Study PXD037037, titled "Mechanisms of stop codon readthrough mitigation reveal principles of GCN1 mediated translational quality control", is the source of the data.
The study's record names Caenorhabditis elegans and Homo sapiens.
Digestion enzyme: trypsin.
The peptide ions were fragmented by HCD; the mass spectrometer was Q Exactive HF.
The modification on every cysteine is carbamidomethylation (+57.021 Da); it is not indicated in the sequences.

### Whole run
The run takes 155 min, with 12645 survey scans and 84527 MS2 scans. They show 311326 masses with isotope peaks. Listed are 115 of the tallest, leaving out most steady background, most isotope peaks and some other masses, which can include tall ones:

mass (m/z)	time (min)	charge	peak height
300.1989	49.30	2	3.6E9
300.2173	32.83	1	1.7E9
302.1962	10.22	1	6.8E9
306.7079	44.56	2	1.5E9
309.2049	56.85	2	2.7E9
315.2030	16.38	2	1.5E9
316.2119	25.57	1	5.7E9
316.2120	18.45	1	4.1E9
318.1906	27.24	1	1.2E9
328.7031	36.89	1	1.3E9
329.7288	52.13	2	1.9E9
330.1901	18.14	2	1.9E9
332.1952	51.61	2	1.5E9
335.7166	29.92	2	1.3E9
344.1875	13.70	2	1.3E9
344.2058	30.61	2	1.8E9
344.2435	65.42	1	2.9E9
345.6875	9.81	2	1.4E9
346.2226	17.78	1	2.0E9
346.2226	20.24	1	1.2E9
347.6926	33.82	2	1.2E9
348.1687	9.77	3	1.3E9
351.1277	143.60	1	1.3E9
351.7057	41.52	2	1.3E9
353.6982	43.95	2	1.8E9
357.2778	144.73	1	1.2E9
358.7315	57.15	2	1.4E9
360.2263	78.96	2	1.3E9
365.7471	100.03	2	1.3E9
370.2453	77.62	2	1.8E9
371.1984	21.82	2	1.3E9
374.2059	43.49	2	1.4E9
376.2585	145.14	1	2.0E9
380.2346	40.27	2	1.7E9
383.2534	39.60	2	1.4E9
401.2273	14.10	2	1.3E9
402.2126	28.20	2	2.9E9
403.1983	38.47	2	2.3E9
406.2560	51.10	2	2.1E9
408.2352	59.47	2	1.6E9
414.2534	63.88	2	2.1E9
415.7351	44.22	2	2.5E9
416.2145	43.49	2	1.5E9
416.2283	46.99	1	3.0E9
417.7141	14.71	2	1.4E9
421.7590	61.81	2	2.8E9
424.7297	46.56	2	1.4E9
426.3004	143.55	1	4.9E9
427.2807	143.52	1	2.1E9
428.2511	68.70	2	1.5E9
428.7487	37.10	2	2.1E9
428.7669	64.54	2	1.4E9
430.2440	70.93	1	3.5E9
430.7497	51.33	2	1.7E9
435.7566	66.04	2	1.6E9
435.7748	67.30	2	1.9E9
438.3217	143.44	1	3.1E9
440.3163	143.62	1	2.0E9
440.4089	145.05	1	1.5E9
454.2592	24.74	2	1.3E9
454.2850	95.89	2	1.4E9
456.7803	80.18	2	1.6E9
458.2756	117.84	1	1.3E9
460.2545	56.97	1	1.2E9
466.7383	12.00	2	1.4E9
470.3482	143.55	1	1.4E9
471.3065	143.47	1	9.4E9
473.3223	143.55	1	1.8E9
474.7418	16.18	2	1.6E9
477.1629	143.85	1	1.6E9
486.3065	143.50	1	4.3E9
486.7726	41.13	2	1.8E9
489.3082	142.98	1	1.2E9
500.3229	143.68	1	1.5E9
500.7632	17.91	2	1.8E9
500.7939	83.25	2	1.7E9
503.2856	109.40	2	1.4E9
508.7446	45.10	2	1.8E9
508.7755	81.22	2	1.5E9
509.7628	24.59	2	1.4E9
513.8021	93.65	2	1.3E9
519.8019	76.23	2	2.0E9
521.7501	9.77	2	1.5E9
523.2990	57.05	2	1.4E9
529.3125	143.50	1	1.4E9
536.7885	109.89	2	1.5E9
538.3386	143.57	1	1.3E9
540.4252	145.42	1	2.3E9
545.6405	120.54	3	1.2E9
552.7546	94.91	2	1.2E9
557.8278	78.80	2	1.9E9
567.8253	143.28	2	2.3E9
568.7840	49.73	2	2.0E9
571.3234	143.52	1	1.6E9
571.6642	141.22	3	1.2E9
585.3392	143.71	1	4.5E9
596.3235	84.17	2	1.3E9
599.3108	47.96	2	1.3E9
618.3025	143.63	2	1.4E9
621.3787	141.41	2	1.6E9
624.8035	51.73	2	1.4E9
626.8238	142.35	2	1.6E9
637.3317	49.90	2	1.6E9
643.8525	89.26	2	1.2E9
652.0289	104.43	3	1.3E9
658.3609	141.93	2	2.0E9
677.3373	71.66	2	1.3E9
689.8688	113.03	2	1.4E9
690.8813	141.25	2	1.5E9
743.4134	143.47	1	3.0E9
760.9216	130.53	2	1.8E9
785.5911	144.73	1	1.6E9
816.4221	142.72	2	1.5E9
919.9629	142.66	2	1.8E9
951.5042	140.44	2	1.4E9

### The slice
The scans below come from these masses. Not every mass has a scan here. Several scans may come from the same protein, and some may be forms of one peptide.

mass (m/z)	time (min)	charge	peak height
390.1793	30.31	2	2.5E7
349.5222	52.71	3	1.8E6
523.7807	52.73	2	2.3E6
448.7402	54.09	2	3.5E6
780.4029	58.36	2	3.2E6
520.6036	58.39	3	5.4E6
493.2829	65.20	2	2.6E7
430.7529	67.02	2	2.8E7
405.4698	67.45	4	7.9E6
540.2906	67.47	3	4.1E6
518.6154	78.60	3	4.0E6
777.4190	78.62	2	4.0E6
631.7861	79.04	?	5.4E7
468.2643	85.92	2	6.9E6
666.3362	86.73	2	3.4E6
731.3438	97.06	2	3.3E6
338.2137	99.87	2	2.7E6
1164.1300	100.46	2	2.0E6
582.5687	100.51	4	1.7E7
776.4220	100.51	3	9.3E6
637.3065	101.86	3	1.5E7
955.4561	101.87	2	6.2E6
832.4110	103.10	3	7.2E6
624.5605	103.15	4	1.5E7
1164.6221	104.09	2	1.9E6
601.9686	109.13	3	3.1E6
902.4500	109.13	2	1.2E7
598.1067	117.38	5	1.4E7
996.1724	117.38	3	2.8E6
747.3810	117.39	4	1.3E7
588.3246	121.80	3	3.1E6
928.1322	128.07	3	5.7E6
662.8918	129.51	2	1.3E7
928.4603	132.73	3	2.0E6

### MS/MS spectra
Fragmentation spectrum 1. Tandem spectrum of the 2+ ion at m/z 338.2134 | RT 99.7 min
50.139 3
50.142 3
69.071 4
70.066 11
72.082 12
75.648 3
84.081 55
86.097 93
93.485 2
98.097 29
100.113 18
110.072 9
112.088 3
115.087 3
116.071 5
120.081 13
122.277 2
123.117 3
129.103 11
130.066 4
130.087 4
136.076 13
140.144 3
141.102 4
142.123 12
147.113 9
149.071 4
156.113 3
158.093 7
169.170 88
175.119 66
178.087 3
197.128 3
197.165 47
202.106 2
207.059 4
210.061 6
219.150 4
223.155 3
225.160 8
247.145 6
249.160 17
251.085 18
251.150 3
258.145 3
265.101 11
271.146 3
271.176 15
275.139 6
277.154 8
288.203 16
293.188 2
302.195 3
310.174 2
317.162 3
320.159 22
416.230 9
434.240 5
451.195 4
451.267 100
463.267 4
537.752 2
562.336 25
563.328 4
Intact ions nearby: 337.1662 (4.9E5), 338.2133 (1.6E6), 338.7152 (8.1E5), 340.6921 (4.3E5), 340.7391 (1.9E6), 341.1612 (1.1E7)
Proposed peptide: not identified

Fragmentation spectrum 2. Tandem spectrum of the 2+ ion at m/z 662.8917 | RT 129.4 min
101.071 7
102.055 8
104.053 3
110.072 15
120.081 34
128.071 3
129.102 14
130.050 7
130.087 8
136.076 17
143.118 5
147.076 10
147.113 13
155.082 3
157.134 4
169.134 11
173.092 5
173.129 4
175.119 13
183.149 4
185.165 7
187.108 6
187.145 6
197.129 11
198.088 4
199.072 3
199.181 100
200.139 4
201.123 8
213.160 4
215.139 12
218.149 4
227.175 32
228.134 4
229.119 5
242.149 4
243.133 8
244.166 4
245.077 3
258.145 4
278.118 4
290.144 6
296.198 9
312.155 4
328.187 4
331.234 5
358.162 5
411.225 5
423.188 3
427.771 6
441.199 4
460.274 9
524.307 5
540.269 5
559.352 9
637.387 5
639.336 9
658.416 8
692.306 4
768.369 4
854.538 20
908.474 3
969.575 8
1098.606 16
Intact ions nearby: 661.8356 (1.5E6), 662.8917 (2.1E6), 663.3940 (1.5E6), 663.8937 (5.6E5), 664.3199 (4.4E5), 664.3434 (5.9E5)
Proposed peptide: LIEDPVVVELAK
Estimated confidence: near certain, 99%
Protein: NADP-dependent oxidoreductase domain-containing protein (CELE_F53F1.2, P91997)
What each peak is: {"a2": 199.18, "b2": 227.18, "y8": 854.54, "y10": 1098.61, "y1-H2O": 129.10, "y1": 147.11, "IE-CO internal": 215.14, "PV internal": 197.13, "PV-CO internal": 169.13, "y5": 559.35, "PVV internal": 296.20, "y4": 460.27, "IE internal": 243.13, "y1-NH3": 130.09, "y9": 969.58, "y2-NH3": 201.12, "y6": 658.42, "imm E": 102.06, "y8²⁺": 427.77, "DPVV internal": 411.23, "y3": 331.23, "IED internal": 358.16, "PVVVE internal": 524.31, "VE internal": 229.12, "y2": 218.15, "y2-H2O": 200.14, "EDPV internal": 441.20, "DPV internal": 312.16, "VVE internal": 328.19, "ED internal": 245.08}

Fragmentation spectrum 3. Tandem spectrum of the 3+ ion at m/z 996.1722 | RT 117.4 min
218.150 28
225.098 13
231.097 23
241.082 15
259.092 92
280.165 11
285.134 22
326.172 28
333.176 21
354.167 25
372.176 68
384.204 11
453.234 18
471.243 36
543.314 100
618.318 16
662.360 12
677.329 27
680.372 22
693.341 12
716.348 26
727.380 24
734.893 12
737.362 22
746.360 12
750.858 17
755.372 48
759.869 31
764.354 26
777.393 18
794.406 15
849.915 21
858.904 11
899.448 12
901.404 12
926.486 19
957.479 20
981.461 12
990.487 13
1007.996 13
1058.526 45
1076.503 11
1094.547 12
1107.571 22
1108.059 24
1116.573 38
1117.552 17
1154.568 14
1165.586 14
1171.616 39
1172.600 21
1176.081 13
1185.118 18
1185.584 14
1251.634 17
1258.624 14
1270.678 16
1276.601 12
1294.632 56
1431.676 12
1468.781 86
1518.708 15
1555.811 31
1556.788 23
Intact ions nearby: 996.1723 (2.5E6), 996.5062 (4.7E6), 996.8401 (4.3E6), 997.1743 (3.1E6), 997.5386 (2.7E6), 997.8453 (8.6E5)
Proposed peptide: EEIVFHPEIAEHSPTVLTYNHPIDAK
Estimated confidence: near certain, 99%
Protein: Calponin-homology (CH) domain-containing protein (fln-1, U4PBJ9)
What each peak is: {"y5": 543.31, "b2": 259.09, "y13": 1468.78, "b3": 372.18, "b11": 1294.63, "b6": 755.37, "y9": 1058.53, "y10": 1171.62, "y20²⁺": 1116.57, "b4": 471.24, "b13²⁺": 759.87, "y14": 1555.81, "PID internal": 326.17, "y2": 218.15, "PEIAEH internal": 677.33, "b12²⁺": 716.35, "b3-H2O": 354.17, "a6": 727.38, "y20-NH3²⁺": 1108.06, "a2": 231.10, "b6-H2O": 737.36, "y6": 680.37, "FH internal": 285.13, "y20-H2O²⁺": 1107.57, "b15-H2O²⁺": 849.92, "y3": 333.18, "y8": 957.48, "y7-NH3": 777.39, "b4-H2O": 453.23, "b13-H2O²⁺": 750.86, "b5": 618.32, "y11": 1270.68, "y7": 794.41, "b2-H2O": 241.08, "b13": 1518.71, "y22²⁺": 1258.62, "b10": 1165.59, "y10-NH3": 1154.57, "HS internal": 225.10, "y21-H2O²⁺": 1176.08, "parent-NH3³⁺": 990.49, "b9": 1094.55, "b12": 1431.68, "b11-H2O": 1276.60, "y13²⁺": 734.89, "b8": 981.46, "b16-H2O²⁺": 899.45, "y6-H2O": 662.36, "b15²⁺": 858.90, "VFH internal": 384.20}

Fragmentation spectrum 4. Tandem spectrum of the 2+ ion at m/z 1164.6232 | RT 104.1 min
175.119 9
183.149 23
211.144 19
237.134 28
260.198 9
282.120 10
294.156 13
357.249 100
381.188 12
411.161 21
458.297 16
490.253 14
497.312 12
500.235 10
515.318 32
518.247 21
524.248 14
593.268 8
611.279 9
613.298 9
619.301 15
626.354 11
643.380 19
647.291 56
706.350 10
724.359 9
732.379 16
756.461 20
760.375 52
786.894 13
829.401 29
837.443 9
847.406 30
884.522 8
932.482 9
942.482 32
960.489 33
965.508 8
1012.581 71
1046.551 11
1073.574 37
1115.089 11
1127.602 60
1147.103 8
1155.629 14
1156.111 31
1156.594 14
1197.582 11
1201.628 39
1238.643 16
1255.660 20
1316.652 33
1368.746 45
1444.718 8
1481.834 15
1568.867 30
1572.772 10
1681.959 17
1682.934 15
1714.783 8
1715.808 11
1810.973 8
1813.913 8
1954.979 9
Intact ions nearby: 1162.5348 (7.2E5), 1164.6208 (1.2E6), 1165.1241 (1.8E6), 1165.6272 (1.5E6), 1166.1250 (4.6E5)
Proposed peptide: VHGSHELSILQN[+0.9840]GAQLQGTPIK
Estimated confidence: near certain, 99%
Protein: Calponin-homology (CH) domain-containing protein (fln-1, U4PBJ9)
What each peak is: {"y3": 357.25, "y10": 1012.58, "y11": 1127.60, "b6": 647.29, "b7": 760.38, "y13": 1368.75, "b11": 1201.63, "b10": 1073.57, "b9": 960.49, "b12": 1316.65, "b9-H2O": 942.48, "y5": 515.32, "parent-NH3²⁺": 1156.11, "y15": 1568.87, "b8": 847.41, "b8-H2O": 829.40, "b2": 237.13, "PI-CO internal": 183.15, "GSHE internal": 411.16, "b5": 518.25, "y12": 1255.66, "y7": 756.46, "PI internal": 211.14, "y6": 643.38, "y16": 1681.96, "a7": 732.38, "y12-NH3": 1238.64, "y4": 458.30, "y14": 1481.83, "a5": 490.25, "parent-H2O²⁺": 1155.63, "b15²⁺": 786.89, "b3": 294.16, "b4": 381.19, "y5-H2O": 497.31, "y6-NH3": 626.35, "y20²⁺": 1046.55, "y21²⁺": 1115.09, "b5-H2O": 500.24, "HGS internal": 282.12, "b15": 1572.77, "y2": 260.20, "b19-NH3": 1954.98, "b17": 1813.91, "b14": 1444.72, "y18-H2O²⁺": 965.51, "y17": 1810.97, "y8": 884.52}

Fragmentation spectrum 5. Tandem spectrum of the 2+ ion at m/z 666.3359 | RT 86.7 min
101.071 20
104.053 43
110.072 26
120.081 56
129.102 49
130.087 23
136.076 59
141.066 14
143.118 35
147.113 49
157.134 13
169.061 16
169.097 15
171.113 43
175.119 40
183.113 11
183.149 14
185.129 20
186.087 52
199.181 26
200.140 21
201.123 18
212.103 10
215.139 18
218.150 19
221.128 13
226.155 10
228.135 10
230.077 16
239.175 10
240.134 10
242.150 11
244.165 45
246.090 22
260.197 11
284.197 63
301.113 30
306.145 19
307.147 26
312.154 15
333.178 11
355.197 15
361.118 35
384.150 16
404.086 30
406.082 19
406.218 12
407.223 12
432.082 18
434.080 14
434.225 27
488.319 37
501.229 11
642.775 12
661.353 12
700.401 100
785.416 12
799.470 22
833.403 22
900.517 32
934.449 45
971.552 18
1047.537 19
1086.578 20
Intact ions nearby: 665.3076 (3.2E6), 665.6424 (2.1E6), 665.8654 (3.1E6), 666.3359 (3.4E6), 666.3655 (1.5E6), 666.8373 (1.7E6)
Proposed peptide: MNDATVPDVITR
Estimated confidence: near certain, 99%
Protein: Serine protease K12H4.7 (C26B9.5, Q18198)
What each peak is: {"y6": 700.40, "imm M": 104.05, "y1": 175.12, "y4": 488.32, "b3": 361.12, "y8": 900.52, "NDA internal": 301.11, "b2": 246.09, "y7": 799.47, "y10": 1086.58, "y9": 971.55, "VPD internal": 312.15}

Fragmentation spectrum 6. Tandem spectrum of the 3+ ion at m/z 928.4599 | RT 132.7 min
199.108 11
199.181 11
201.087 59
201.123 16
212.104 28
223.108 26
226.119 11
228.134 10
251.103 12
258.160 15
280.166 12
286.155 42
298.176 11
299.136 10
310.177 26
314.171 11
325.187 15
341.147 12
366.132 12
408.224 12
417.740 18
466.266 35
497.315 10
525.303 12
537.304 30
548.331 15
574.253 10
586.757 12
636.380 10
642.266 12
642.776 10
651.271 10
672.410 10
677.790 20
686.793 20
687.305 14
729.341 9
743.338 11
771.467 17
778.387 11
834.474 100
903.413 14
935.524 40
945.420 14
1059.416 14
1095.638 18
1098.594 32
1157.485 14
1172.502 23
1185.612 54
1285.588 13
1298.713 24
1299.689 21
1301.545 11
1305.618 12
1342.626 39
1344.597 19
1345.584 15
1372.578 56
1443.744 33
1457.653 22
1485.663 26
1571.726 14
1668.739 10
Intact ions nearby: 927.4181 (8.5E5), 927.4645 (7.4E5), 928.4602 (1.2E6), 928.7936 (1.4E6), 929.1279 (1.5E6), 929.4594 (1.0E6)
Proposed peptide: AEIGCQ[+0.9840]ERPDGSAILSYTPTVAGVYK
Estimated confidence: very likely, 95%
Protein: Calponin-homology (CH) domain-containing protein (fln-1, U4PBJ9)
What each peak is: {"y8": 834.47, "b2": 201.09, "b13": 1372.58, "y11": 1185.61, "y9": 935.52, "y4": 466.27, "y10": 1098.59, "y5": 537.30, "y2": 310.18, "SY-CO internal": 223.11, "b14": 1485.66, "y12": 1298.71, "b13-H2O²⁺": 677.79, "b13²⁺": 686.79, "y8²⁺": 417.74, "LS internal": 201.12, "b10": 1157.49, "b8": 945.42, "PTV-H2O internal": 280.17, "PTVAGV internal": 525.30, "SY internal": 251.10, "b6-H2O": 642.27, "b14²⁺": 743.34, "b12": 1301.55, "PTV internal": 298.18, "b3": 314.17, "TP internal": 199.11, "VAG internal": 228.13, "b16-NH3": 1668.74, "y6": 636.38, "b12²⁺": 651.27}

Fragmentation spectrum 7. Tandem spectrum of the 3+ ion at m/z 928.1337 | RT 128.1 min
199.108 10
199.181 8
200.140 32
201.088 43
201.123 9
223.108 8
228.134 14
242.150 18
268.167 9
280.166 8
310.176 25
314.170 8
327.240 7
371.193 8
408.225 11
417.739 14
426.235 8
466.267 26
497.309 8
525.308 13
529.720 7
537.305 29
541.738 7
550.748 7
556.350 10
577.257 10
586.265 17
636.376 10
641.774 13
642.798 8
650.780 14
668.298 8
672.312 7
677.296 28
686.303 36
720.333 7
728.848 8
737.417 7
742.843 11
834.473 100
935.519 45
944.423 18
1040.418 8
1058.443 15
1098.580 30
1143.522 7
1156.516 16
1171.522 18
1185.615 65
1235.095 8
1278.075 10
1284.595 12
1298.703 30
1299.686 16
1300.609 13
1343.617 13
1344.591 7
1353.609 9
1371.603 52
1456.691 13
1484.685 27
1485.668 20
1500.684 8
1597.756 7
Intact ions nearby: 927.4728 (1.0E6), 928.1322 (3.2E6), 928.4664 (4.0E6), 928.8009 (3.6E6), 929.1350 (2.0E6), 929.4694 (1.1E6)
Compared with scan 6, this peptide measures about 0.98 Da lighter. Shared peaks include scan 6's y5, y6, y8, y8²⁺, y9, y10, y11 and y12. Moved by the same mass, divided by the ion's charge: scan 6's b8 to 944.42, b10 to 1156.52, b12²⁺ to 650.78, b13 to 1371.60, b13²⁺ to 686.30.
Proposed peptide: AEIGCQERPDGSAILSYTPTVAGVYK
Estimated confidence: near certain, 99%
Protein: Calponin-homology (CH) domain-containing protein (fln-1, U4PBJ9)
What each peak is: {"y8": 834.47, "y11": 1185.62, "b13": 1371.60, "y9": 935.52, "b2": 201.09, "b13²⁺": 686.30, "y12": 1298.70, "y10": 1098.58, "y5": 537.31, "b13-H2O²⁺": 677.30, "b14": 1484.69, "y4": 466.27, "y2": 310.18, "b8": 944.42, "b10": 1156.52, "y8²⁺": 417.74, "VAG internal": 228.13, "b12²⁺": 650.78, "b12-H2O²⁺": 641.77, "a14": 1456.69, "b14²⁺": 742.84, "y6": 636.38, "TP internal": 199.11, "LS internal": 201.12, "y23²⁺": 1235.10, "PTVAG internal": 426.24, "b4": 371.19, "b3": 314.17, "b15": 1597.76, "y7": 737.42}

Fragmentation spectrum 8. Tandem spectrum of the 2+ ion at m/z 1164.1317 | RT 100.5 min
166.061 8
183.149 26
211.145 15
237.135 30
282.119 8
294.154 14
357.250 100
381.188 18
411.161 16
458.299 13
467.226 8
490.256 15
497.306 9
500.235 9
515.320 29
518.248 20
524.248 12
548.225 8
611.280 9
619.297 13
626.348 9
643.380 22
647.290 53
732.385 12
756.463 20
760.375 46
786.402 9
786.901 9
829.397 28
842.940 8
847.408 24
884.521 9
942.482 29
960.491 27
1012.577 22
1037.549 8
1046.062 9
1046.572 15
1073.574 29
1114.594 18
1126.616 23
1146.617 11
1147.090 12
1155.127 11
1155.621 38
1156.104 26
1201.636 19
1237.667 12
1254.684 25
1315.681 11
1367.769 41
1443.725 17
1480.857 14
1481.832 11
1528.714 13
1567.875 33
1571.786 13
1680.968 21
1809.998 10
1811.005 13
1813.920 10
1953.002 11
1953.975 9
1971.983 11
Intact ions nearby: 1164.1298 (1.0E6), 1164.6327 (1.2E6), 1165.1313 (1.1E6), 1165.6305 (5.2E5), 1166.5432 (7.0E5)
Relative to scan 4, this peptide measures about 0.98 Da lighter. The peaks in common include that scan's b11, y3, y4, y5, y6, y7, y8 and y10. Moved by the same mass, divided by the ion's charge: that scan's b12 to 1315.68, b14 to 1443.73, b15 to 1571.79, b15²⁺ to 786.40, y11 to 1126.62.
Proposed peptide: VHGSHELSILQNGAQLQGTPIK
Estimated confidence: near certain, 99%
Protein: Calponin-homology (CH) domain-containing protein (fln-1, U4PBJ9)
What each peak is: {"y3": 357.25, "b6": 647.29, "b7": 760.38, "y13": 1367.77, "parent-NH3²⁺": 1155.62, "y15": 1567.88, "b2": 237.14, "b9-H2O": 942.48, "y5": 515.32, "b10": 1073.57, "b8-H2O": 829.40, "b9": 960.49, "PI-CO internal": 183.15, "y12": 1254.68, "b8": 847.41, "y11": 1126.62, "y6": 643.38, "y10": 1012.58, "y16": 1680.97, "b5": 518.25, "y7": 756.46, "b11": 1201.64, "y21²⁺": 1114.59, "b4": 381.19, "b14": 1443.73, "GSHE internal": 411.16, "PI internal": 211.15, "y20²⁺ isotope": 1046.57, "a5": 490.26, "b3": 294.15, "y14": 1480.86, "y17 isotope": 1811.01, "y4": 458.30, "b15": 1571.79, "a6": 619.30, "a7": 732.39, "y12-NH3": 1237.67, "b12": 1315.68, "b19-H2O": 1953.00, "parent-H2O²⁺": 1155.13, "y17": 1810.00, "b5-H2O": 500.24, "y6-NH3": 626.35, "b19-NH3": 1953.98, "b15²⁺ isotope": 786.90, "y8": 884.52, "y5-H2O": 497.31, "b15²⁺": 786.40, "y20²⁺": 1046.06, "b16²⁺": 842.94, "HGS internal": 282.12, "y20-NH3²⁺": 1037.55, "SHEL internal": 467.23}

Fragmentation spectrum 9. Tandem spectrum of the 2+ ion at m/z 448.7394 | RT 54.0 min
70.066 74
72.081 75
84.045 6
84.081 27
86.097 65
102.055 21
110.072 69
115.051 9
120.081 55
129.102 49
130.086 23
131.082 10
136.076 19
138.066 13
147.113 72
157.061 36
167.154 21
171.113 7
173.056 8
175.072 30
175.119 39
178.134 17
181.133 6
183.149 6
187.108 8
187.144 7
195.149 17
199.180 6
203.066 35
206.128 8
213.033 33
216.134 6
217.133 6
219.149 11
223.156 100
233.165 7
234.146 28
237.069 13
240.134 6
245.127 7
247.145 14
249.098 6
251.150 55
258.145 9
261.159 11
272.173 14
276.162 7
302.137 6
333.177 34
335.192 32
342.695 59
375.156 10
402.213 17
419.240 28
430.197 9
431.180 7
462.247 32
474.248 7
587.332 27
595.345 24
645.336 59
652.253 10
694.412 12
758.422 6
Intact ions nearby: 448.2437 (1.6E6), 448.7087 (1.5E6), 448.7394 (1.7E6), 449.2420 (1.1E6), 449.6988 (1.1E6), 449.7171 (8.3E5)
Proposed peptide: SDVFLTSK
Estimated confidence: near certain, 98%
Protein: NADP-dependent oxidoreductase domain-containing protein (CELE_F53F1.2, P91997)
What each peak is: {"imm V": 72.08, "y1": 147.11, "imm L/I": 86.10, "imm F": 120.08, "y1-H2O": 129.10, "b2": 203.07, "y3": 335.19, "a2": 175.07, "y2": 234.15, "imm K-NH3": 84.08, "y5": 595.35, "y1-NH3": 130.09, "y6": 694.41, "b3": 302.14, "y2-H2O": 216.13}

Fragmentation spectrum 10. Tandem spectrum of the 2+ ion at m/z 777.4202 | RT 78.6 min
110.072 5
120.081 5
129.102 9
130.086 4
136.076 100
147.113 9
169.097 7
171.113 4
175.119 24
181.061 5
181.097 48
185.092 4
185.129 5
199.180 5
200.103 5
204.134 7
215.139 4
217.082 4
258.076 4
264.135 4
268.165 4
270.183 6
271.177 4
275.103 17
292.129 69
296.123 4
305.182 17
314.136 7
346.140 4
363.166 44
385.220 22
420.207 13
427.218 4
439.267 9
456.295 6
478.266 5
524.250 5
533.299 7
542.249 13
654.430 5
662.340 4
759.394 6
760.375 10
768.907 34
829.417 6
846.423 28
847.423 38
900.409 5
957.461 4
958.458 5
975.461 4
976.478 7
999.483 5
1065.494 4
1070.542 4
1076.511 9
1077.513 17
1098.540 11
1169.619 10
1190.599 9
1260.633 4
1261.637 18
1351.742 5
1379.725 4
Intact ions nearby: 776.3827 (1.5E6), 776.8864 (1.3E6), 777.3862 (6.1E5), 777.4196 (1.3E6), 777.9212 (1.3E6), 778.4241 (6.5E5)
Proposed peptide: RLDQEEEVVPAIR
Estimated confidence: very likely, 90%
Protein: Calponin-homology (CH) domain-containing protein (fln-1, U4PBJ9)
What each peak is: {"parent-NH3²⁺": 768.91, "y1": 175.12, "b3": 385.22, "b9": 1098.54, "y10": 1169.62, "y4-NH3": 439.27, "y4": 456.30, "b8": 999.48, "y6": 654.43, "b7": 900.41, "b12": 1379.73, "y2-NH3": 271.18}
Likely co-fragmented peptide: YQALTEPSELDTGK, charge 2, m/z 776.38; its peaks: y1 147.11, y2 204.13, b2 292.13, y3 305.18, b3 363.17, y4 420.21, y6 662.34, y8 846.42, y9 975.46, y10 1076.51, y12 1260.63

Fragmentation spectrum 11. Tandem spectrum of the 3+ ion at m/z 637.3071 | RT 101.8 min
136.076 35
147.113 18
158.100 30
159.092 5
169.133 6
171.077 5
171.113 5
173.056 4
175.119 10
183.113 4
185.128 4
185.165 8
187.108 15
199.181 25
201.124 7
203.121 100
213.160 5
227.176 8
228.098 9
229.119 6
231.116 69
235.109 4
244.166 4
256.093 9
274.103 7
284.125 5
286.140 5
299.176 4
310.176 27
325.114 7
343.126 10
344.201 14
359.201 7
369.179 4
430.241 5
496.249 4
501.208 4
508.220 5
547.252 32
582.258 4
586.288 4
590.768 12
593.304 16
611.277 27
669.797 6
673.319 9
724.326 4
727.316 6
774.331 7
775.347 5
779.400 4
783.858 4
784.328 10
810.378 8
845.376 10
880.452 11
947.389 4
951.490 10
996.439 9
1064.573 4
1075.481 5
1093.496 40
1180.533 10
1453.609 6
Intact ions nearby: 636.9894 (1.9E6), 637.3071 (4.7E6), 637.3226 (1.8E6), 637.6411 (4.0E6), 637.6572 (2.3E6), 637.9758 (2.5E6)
Proposed peptide: MVILDGTSPGEHSFEYK
Estimated confidence: near certain, 99%
Protein: Calponin-homology (CH) domain-containing protein (fln-1, U4PBJ9)
What each peak is: {"a2": 203.12, "b2": 231.12, "y9": 1093.50, "imm Y": 136.08, "y9²⁺": 547.25, "y2": 310.18, "IL-CO internal": 199.18, "y1": 147.11, "b3": 344.20, "y10²⁺": 590.77, "y10": 1180.53, "y5": 673.32, "y8": 996.44, "DGT-H2O internal": 256.09, "VI-CO internal": 185.17, "y6": 810.38, "IL internal": 227.18, "LD-CO internal": 201.12, "DGT internal": 274.10, "y13²⁺": 727.32, "y12²⁺": 669.80, "LD internal": 229.12, "VI internal": 213.16, "PGE internal": 284.13, "y14-NH3²⁺": 775.35, "LDG internal": 286.14, "y9-H2O": 1075.48, "y4": 586.29, "EHSF internal": 501.21, "y14²⁺": 783.86, "y10-NH3²⁺": 582.26, "DG internal": 173.06, "SF internal": 235.11}

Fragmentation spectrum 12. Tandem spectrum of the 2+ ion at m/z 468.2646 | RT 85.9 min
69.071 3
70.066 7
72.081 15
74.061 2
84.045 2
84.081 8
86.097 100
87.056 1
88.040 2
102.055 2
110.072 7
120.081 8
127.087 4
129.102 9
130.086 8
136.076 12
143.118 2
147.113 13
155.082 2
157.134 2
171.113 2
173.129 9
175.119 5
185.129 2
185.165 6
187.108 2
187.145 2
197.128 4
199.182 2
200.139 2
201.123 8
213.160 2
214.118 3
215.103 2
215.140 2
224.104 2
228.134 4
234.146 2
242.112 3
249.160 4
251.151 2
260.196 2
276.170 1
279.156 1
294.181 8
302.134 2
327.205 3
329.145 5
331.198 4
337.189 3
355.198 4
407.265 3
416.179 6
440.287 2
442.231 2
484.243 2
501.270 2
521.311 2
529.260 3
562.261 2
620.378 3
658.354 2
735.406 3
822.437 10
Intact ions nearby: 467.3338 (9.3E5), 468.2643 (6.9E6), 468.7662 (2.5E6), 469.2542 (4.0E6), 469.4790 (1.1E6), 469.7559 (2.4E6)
Proposed peptide: ISDVNLFK
Estimated confidence: near certain, 99%
Protein: Uterine Lumin Expressed/locailized (ule-2, Q067X2)
What each peak is: {"imm L/I": 86.10, "imm V": 72.08, "y1": 147.11, "y7": 822.44, "a2": 173.13, "y1-H2O": 129.10, "imm F": 120.08, "b2": 201.12, "imm K-NH3": 84.08, "y1-NH3": 130.09, "y2": 294.18, "SDVN internal": 416.18, "DVN internal": 329.15, "NL internal": 228.13, "y6": 735.41, "y5": 620.38, "VNL internal": 327.21, "y3": 407.27, "b5": 529.26, "VN internal": 214.12, "y4": 521.31, "NL-CO internal": 200.14, "SDV internal": 302.13, "DV-CO internal": 187.11, "a5": 501.27, "imm D": 88.04, "DV internal": 215.10, "DVNL internal": 442.23, "imm N": 87.06, "y2-H2O": 276.17}

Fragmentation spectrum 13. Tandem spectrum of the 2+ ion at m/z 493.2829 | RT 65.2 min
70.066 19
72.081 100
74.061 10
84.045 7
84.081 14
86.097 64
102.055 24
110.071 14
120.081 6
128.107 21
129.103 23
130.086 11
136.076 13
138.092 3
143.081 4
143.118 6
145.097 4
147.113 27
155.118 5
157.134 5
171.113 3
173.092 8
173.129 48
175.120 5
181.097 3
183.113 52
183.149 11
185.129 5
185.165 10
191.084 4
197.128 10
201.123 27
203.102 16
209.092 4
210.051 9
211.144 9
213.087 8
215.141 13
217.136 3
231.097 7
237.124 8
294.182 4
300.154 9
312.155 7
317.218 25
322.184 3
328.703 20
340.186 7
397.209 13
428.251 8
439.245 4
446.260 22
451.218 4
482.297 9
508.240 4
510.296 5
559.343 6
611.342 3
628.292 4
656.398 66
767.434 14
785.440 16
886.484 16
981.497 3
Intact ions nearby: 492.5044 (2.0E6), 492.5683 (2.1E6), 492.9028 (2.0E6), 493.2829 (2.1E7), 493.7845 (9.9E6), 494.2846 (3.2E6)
Proposed peptide: VTEPIEGLK
Estimated confidence: near certain, 99%
Protein: Calponin-homology (CH) domain-containing protein (fln-1, U4PBJ9)
What each peak is: {"imm V": 72.08, "y6": 656.40, "imm L/I": 86.10, "b2-H2O": 183.11, "a2": 173.13, "b2": 201.12, "y1": 147.11, "y3": 317.22, "imm E": 102.06, "y1-H2O": 129.10, "y4": 446.26, "y6²⁺": 328.70, "imm P": 70.07, "y8": 886.48, "y7": 785.44, "TE-CO internal": 203.10, "y7-H2O": 767.43, "imm K-NH3": 84.08, "PIEG internal": 397.21, "PI-CO internal": 183.15, "y1-NH3": 130.09, "imm T": 74.06, "PI internal": 211.14, "IEG internal": 300.15, "y4-H2O": 428.25, "TE-H2O internal": 213.09, "EPI internal": 340.19, "TE internal": 231.10, "imm E-H2O": 84.05, "b3-H2O": 312.16, "GL-CO internal": 143.12, "y5": 559.34, "PIEGL internal": 510.30, "GL internal": 171.11}

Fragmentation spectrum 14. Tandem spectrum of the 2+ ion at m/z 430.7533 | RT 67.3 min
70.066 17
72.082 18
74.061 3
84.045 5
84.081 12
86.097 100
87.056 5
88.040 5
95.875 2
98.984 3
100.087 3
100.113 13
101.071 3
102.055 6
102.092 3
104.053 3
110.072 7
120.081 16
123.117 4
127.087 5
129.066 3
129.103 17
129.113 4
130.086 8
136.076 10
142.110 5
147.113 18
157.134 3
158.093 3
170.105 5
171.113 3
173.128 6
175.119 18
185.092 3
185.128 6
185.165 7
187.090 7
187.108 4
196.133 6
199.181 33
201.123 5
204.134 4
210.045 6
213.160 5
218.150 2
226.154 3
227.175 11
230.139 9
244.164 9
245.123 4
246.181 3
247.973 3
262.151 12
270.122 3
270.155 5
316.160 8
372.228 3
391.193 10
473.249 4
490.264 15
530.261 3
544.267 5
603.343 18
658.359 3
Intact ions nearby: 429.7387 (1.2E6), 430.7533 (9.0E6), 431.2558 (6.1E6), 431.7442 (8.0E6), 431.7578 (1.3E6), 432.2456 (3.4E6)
Proposed peptide: TRLVESR
Estimated confidence: very likely, 90%
Protein: tRNA pseudouridine(38/39) synthase (PUS3, Q9BZE2, Homo sapiens)
What each peak is: {"imm L/I": 86.10, "imm V": 72.08, "y1": 175.12, "y5": 603.34, "y4": 490.26, "y2": 262.15, "y3": 391.19, "imm E": 102.06, "imm E-H2O": 84.05, "y2-NH3": 245.12, "imm R": 129.11, "y1-NH3": 158.09, "a1": 74.06}

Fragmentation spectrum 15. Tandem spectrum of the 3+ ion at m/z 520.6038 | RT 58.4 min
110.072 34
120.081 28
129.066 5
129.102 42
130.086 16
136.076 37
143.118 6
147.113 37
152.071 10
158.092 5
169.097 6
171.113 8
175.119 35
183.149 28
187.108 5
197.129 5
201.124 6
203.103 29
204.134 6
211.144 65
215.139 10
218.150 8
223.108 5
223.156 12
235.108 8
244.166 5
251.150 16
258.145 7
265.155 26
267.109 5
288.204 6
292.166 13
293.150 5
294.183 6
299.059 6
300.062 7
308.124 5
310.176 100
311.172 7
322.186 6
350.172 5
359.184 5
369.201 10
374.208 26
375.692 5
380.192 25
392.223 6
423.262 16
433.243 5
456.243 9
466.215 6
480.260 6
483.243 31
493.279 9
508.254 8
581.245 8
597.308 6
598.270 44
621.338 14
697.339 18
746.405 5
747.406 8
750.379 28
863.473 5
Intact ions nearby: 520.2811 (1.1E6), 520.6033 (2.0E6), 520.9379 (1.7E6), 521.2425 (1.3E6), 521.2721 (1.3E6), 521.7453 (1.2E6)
Proposed peptide: LEHIQELVDNGHR
Estimated confidence: near certain, 99%
Protein: Calponin-homology (CH) domain-containing protein (fln-1, U4PBJ9)
What each peak is: {"y5": 598.27, "y1": 175.12, "imm H": 110.07, "y4": 483.24, "b6": 750.38, "b3": 380.19, "y6": 697.34, "b5": 621.34, "a2": 215.14, "y3": 369.20, "b4": 493.28, "y5-NH3": 581.25, "EHIQ internal": 508.25, "b5²⁺": 311.17, "y4-NH3": 466.22, "b6²⁺": 375.69, "y1-NH3": 158.09}

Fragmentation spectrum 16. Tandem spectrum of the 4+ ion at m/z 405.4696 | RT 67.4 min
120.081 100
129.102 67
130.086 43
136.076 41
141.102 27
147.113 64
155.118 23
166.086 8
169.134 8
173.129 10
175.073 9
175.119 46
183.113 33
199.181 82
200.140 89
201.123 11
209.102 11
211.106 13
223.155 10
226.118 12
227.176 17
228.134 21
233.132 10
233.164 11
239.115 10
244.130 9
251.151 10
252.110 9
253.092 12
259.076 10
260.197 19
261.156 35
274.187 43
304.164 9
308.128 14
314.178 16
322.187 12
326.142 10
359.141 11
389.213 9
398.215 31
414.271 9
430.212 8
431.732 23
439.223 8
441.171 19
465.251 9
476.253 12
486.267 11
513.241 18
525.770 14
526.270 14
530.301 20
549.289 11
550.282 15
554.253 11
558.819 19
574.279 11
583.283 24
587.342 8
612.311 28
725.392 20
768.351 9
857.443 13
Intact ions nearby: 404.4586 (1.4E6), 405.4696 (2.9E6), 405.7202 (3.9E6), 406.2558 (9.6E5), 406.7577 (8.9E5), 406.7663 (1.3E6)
Proposed peptide: IINIDSTHIVDHNK
Estimated confidence: near certain, 99%
Protein: Calponin-homology (CH) domain-containing protein (fln-1, U4PBJ9)
What each peak is: {"a2": 199.18, "y1-H2O": 129.10, "y1": 147.11, "y1-NH3": 130.09, "y2": 261.16, "y3": 398.22, "y5": 612.31, "y10²⁺": 583.28, "y7²⁺": 431.73, "y6": 725.39, "DSTH internal": 441.17, "y4": 513.24, "b2": 227.18, "y9²⁺ isotope": 526.27, "y9²⁺": 525.77, "y10-H2O²⁺": 574.28, "y2-NH3": 244.13, "b8-NH3²⁺": 439.22}

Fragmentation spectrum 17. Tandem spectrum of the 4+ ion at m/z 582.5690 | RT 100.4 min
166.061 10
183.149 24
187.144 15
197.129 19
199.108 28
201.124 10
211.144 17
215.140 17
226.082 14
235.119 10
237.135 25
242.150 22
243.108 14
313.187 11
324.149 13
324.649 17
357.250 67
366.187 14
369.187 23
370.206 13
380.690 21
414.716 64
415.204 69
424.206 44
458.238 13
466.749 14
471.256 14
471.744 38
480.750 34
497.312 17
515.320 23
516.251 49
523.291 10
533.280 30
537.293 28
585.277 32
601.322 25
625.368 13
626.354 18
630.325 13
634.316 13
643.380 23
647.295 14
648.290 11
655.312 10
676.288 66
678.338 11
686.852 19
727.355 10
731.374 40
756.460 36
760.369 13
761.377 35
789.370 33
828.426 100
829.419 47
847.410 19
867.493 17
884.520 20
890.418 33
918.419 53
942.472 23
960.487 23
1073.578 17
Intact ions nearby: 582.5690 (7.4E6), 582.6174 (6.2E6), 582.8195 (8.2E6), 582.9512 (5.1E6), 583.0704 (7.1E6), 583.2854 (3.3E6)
The same neutral mass as scan 8, in a different charge state and at about the same time. Shared peaks include scan 8's b8, b9, b10, y3, y5, y6, y7 and y8.
Proposed peptide: VHGSHELSILQNGAQLQGTPIK
Estimated confidence: near certain, 99%
Protein: Calponin-homology (CH) domain-containing protein (fln-1, U4PBJ9)
What each peak is: {"b8-H2O²⁺": 415.20, "y3": 357.25, "b8²⁺": 424.21, "b9-H2O²⁺": 471.74, "y7": 756.46, "b9²⁺": 480.75, "TP internal": 199.11, "b10²⁺": 537.29, "b2": 237.14, "b11²⁺": 601.32, "PI-CO internal": 183.15, "y6": 643.38, "y5": 515.32, "b9-H2O": 942.47, "b9": 960.49, "LQ internal": 242.15, "b7²⁺": 380.69, "y8": 884.52, "b13²⁺": 686.85, "b8": 847.41, "y6-NH3": 626.35, "y8-NH3": 867.49, "PI internal": 211.14, "b10": 1073.58, "y5-H2O": 497.31, "QN internal": 243.11, "b6": 647.30, "b7": 760.37, "b6²⁺": 324.15, "b13³⁺": 458.24, "y6-H2O": 625.37, "QLQ internal": 370.21, "b13-NH3²⁺": 678.34, "y6-H2O²⁺": 313.19, "LS internal": 201.12}

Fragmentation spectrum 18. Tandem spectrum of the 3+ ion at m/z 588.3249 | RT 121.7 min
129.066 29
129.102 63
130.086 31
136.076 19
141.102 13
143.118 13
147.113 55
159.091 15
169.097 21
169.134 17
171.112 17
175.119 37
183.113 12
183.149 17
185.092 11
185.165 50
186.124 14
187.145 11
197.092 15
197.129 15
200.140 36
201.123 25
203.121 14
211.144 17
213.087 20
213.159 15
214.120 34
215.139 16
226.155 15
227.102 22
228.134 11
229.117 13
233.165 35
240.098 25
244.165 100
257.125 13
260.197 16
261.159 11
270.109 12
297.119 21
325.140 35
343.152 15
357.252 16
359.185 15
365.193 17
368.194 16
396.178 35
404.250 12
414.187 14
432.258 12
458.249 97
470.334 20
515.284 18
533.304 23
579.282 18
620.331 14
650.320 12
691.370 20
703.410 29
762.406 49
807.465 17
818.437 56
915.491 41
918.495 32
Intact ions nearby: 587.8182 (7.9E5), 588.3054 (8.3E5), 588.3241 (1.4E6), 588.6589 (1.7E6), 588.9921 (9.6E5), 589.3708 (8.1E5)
Proposed peptide: VNVQHVGVDDMVLLPK
Estimated confidence: very likely, 90%
Protein: Unconventional myosin-Ie (hum-1, Q19901)
What each peak is: {"y2": 244.17, "y1-H2O": 129.10, "y1": 147.11, "b2": 214.12, "y1-NH3": 130.09, "y4": 470.33, "y9²⁺": 515.28, "VQH internal": 365.19, "y3": 357.25, "b7-NH3²⁺": 359.19, "b2-NH3": 197.09, "y2-H2O": 226.16, "a2": 186.12}

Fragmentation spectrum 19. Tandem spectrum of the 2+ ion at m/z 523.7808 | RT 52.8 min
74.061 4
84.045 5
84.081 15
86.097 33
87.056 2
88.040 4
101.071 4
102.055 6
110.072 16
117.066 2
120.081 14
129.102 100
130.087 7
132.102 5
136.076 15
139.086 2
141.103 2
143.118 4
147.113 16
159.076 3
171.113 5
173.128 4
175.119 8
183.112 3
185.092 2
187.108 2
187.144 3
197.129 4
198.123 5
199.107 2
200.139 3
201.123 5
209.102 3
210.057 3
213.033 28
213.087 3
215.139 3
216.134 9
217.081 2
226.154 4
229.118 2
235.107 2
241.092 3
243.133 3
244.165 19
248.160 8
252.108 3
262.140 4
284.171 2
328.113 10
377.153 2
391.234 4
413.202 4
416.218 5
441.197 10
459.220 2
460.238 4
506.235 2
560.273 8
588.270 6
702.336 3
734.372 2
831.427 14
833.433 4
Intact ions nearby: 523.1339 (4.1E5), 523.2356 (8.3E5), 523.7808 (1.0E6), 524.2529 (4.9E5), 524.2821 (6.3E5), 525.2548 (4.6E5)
Proposed peptide: SKPDDLFPK
Estimated confidence: near certain, 99%
Protein: Breast cancer type 2 susceptibility protein homolog (CELE_K01H12.4, Q21105)
What each peak is: {"y1-H2O": 129.10, "imm L/I": 86.10, "y2": 244.17, "y1": 147.11, "imm K-NH3": 84.08, "y7": 831.43, "imm F": 120.08, "PDD internal": 328.11, "PDDL internal": 441.20, "b2": 216.13, "y1-NH3": 130.09, "PDDLF internal": 588.27, "y7²⁺": 416.22, "b2-H2O": 198.12, "imm D": 88.04, "y3": 391.23, "y2-H2O": 226.15, "b2-NH3": 199.11, "y6": 734.37}

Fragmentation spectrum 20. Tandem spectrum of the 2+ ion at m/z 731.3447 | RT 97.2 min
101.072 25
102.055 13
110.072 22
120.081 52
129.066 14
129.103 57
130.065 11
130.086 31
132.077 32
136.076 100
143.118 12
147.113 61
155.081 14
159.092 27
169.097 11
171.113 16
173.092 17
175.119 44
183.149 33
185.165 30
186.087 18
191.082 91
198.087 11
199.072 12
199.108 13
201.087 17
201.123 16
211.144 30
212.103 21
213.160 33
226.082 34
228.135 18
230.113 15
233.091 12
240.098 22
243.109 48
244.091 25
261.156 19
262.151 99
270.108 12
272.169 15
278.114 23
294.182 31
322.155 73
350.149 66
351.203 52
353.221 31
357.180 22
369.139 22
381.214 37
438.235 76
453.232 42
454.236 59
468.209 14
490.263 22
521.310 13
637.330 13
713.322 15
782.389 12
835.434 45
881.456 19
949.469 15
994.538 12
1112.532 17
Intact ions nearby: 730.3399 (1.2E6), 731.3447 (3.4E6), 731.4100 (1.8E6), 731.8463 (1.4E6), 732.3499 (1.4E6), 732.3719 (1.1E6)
Proposed peptide: YWYNPTFTQNK
Estimated confidence: near certain, 99%
Protein: Serine protease K12H4.7 (C26B9.5, Q18198)
What each peak is: {"imm Y": 136.08, "a2": 322.16, "b2": 350.15, "y1": 147.11, "y1-H2O": 129.10, "imm F": 120.08, "y7": 835.43, "y1-NH3": 130.09, "imm W": 159.09, "imm Q": 101.07, "y4": 490.26, "y2": 261.16, "y9": 1112.53, "y8": 949.47, "y5": 637.33}

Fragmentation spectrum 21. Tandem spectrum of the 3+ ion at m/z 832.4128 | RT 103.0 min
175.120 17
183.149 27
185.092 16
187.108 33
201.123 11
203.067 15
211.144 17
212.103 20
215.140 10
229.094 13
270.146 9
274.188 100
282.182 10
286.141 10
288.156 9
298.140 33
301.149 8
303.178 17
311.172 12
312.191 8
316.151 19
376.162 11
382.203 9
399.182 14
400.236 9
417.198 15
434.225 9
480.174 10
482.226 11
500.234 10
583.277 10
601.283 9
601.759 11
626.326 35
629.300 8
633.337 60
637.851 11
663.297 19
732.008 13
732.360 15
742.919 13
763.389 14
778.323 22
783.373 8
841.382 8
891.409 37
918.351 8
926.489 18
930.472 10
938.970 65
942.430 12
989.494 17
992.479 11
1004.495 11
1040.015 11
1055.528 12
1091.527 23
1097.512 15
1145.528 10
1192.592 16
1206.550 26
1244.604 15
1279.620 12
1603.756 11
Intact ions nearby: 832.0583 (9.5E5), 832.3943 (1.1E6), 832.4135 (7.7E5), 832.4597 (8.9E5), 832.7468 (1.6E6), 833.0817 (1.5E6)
Proposed peptide: DSLTTTPITTNASHEGHVPFDVR
Estimated confidence: near certain, 99%
Protein: Calponin-homology (CH) domain-containing protein (fln-1, U4PBJ9)
What each peak is: {"y2": 274.19, "y17²⁺": 938.97, "y5": 633.34, "b3-H2O": 298.14, "PI-CO internal": 183.15, "b3": 316.15, "y8": 926.49, "y18²⁺": 989.49, "y1": 175.12, "PI internal": 211.14, "y10": 1192.59, "b4": 417.20, "b2": 203.07, "y9": 1055.53, "y11": 1279.62, "y19²⁺": 1040.02, "SL internal": 201.12, "LT internal": 215.14, "b5-H2O": 500.23, "b9": 930.47, "a3": 288.16, "b6-H2O": 601.28, "y14²⁺": 783.37, "TPI internal": 312.19}

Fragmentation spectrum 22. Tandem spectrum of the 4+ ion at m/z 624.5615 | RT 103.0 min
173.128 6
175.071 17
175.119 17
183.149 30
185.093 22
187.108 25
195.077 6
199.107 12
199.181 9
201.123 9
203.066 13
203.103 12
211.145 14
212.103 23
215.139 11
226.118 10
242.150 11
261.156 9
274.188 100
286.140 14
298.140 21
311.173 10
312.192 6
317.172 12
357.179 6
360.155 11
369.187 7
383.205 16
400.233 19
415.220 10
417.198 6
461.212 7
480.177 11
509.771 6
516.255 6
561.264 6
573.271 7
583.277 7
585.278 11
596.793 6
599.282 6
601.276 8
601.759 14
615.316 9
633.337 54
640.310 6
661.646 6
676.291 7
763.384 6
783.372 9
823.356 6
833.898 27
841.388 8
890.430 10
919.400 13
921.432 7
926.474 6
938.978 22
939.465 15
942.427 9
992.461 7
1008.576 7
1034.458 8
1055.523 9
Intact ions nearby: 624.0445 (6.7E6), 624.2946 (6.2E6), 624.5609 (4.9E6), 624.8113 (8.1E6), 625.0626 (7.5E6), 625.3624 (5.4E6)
The same neutral mass as scan 21, at another charge and at about the same time. The peaks in common include that scan's b4, y1, y2, y5, y8, y9, y14²⁺ and y17²⁺.
Proposed peptide: DSLTTTPITTNASHEGHVPFDVR
Estimated confidence: near certain, 99%
Protein: Calponin-homology (CH) domain-containing protein (fln-1, U4PBJ9)
What each peak is: {"y2": 274.19, "y5": 633.34, "PI-CO internal": 183.15, "y15²⁺": 833.90, "TT-H2O internal": 185.09, "y17²⁺": 938.98, "b3-H2O": 298.14, "y1": 175.12, "a2": 175.07, "PI internal": 211.15, "b2": 203.07, "TP internal": 199.11, "y5²⁺": 317.17, "TT internal": 203.10, "PFD internal": 360.16, "LT internal": 215.14, "y16²⁺": 890.43, "y14²⁺": 783.37, "SL internal": 201.12, "y5-H2O": 615.32, "y9": 1055.52, "b6-H2O": 601.28, "y8": 926.47, "y10²⁺": 596.79, "b4": 417.20, "SL-CO internal": 173.13, "TPI internal": 312.19, "y11²⁺": 640.31}

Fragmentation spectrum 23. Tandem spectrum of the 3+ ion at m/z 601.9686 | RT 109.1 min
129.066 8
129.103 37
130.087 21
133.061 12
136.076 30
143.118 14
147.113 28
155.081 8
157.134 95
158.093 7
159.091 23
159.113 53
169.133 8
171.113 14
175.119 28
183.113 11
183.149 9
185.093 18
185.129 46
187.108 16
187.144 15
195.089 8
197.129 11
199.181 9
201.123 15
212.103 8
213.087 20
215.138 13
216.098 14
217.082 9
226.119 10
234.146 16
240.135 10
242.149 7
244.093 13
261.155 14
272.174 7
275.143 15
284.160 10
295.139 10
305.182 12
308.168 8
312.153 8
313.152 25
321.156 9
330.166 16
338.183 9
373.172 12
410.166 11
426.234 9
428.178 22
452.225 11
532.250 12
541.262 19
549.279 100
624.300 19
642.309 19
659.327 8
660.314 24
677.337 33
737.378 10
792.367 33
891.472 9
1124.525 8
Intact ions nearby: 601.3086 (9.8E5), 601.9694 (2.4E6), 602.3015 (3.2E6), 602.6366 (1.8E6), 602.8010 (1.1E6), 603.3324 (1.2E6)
Proposed peptide: DPSQITISGLDQPNYR
Estimated confidence: near certain, 99%
Protein: Calponin-homology (CH) domain-containing protein (fln-1, U4PBJ9)
What each peak is: {"y4": 549.28, "y5": 677.34, "y6": 792.37, "imm Y": 136.08, "y1": 175.12, "PSQ internal": 313.15, "y5-NH3": 660.31, "b4": 428.18, "b2": 213.09, "b6-H2O": 624.30, "b6": 642.31, "b5": 541.26, "a2": 185.09, "y4²⁺": 275.14, "y4-NH3": 532.25, "SGLD internal": 373.17, "b4-H2O": 410.17, "y3": 452.23, "b7-H2O": 737.38, "PSQ-H2O internal": 295.14, "y2-NH3": 321.16, "y2": 338.18, "PSQI internal": 426.23, "y1-NH3": 158.09}

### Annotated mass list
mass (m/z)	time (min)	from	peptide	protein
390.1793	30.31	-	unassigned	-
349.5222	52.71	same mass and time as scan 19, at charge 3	SKPDDLFPK	Breast cancer type 2 susceptibility protein homolog (Q21105)
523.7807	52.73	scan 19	SKPDDLFPK	Breast cancer type 2 susceptibility protein homolog (Q21105)
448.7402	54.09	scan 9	SDVFLTSK	NADP-dependent oxidoreductase domain-containing protein (P91997)
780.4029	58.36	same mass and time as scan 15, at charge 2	LEHIQELVDNGHR	fln-1
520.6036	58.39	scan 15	LEHIQELVDNGHR	fln-1
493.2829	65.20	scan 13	VTEPIEGLK	fln-1
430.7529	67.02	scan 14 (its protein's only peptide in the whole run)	TRLVESR	PUS3 (rests on one peptide)
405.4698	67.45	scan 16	IINIDSTHIVDHNK	fln-1
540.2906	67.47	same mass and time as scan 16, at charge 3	IINIDSTHIVDHNK	fln-1
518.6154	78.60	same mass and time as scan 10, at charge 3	RLDQEEEVVPAIR	fln-1
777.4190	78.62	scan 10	RLDQEEEVVPAIR	fln-1
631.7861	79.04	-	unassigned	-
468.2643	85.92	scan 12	ISDVNLFK	ule-2
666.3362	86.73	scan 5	MNDATVPDVITR	C26B9.5
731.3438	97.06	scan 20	YWYNPTFTQNK	C26B9.5
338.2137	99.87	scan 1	unassigned	-
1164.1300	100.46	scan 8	VHGSHELSILQNGAQLQGTPIK	fln-1
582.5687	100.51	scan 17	VHGSHELSILQNGAQLQGTPIK	fln-1
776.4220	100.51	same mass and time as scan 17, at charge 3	VHGSHELSILQNGAQLQGTPIK	fln-1
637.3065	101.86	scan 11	MVILDGTSPGEHSFEYK	fln-1
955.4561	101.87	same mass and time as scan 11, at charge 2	MVILDGTSPGEHSFEYK	fln-1
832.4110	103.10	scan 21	DSLTTTPITTNASHEGHVPFDVR	fln-1
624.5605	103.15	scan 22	DSLTTTPITTNASHEGHVPFDVR	fln-1
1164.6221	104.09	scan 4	VHGSHELSILQN[+0.9840]GAQLQGTPIK	fln-1
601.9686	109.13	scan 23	DPSQITISGLDQPNYR	fln-1
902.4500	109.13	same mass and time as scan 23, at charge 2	DPSQITISGLDQPNYR	fln-1
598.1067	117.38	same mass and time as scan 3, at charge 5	EEIVFHPEIAEHSPTVLTYNHPIDAK	fln-1
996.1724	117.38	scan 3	EEIVFHPEIAEHSPTVLTYNHPIDAK	fln-1
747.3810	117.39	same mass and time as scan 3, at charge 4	EEIVFHPEIAEHSPTVLTYNHPIDAK	fln-1
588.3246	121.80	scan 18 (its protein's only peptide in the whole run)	VNVQHVGVDDMVLLPK	hum-1 (rests on one peptide)
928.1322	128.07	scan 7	AEIGCQERPDGSAILSYTPTVAGVYK	fln-1
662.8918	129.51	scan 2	LIEDPVVVELAK	NADP-dependent oxidoreductase domain-containing protein (P91997)
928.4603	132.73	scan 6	AEIGCQ[+0.9840]ERPDGSAILSYTPTVAGVYK	fln-1

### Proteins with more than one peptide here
- Scans 2 and 9: 2 peptides of NADP-dependent oxidoreductase domain-containing protein (CELE_F53F1.2, P91997). These scans cover residues 79-86 and 218-229 of its 297 residues.
- Scans 3, 4, 6, 7, 8, 10, 11, 13, 15, 16, 17, 21, 22 and 23: 10 peptides of Calponin-homology (CH) domain-containing protein (fln-1, U4PBJ9). These scans cover residues 6-18, 104-117, 401-417, 590-615, 634-642, 1024-1039, 1133-1155, 1231-1256, 1276-1288 and 1451-1472 of its 2259 residues.
- Scans 5 and 20: 2 peptides of Serine protease K12H4.7 (C26B9.5, Q18198). These scans cover residues 80-90 and 318-329 of its 516 residues.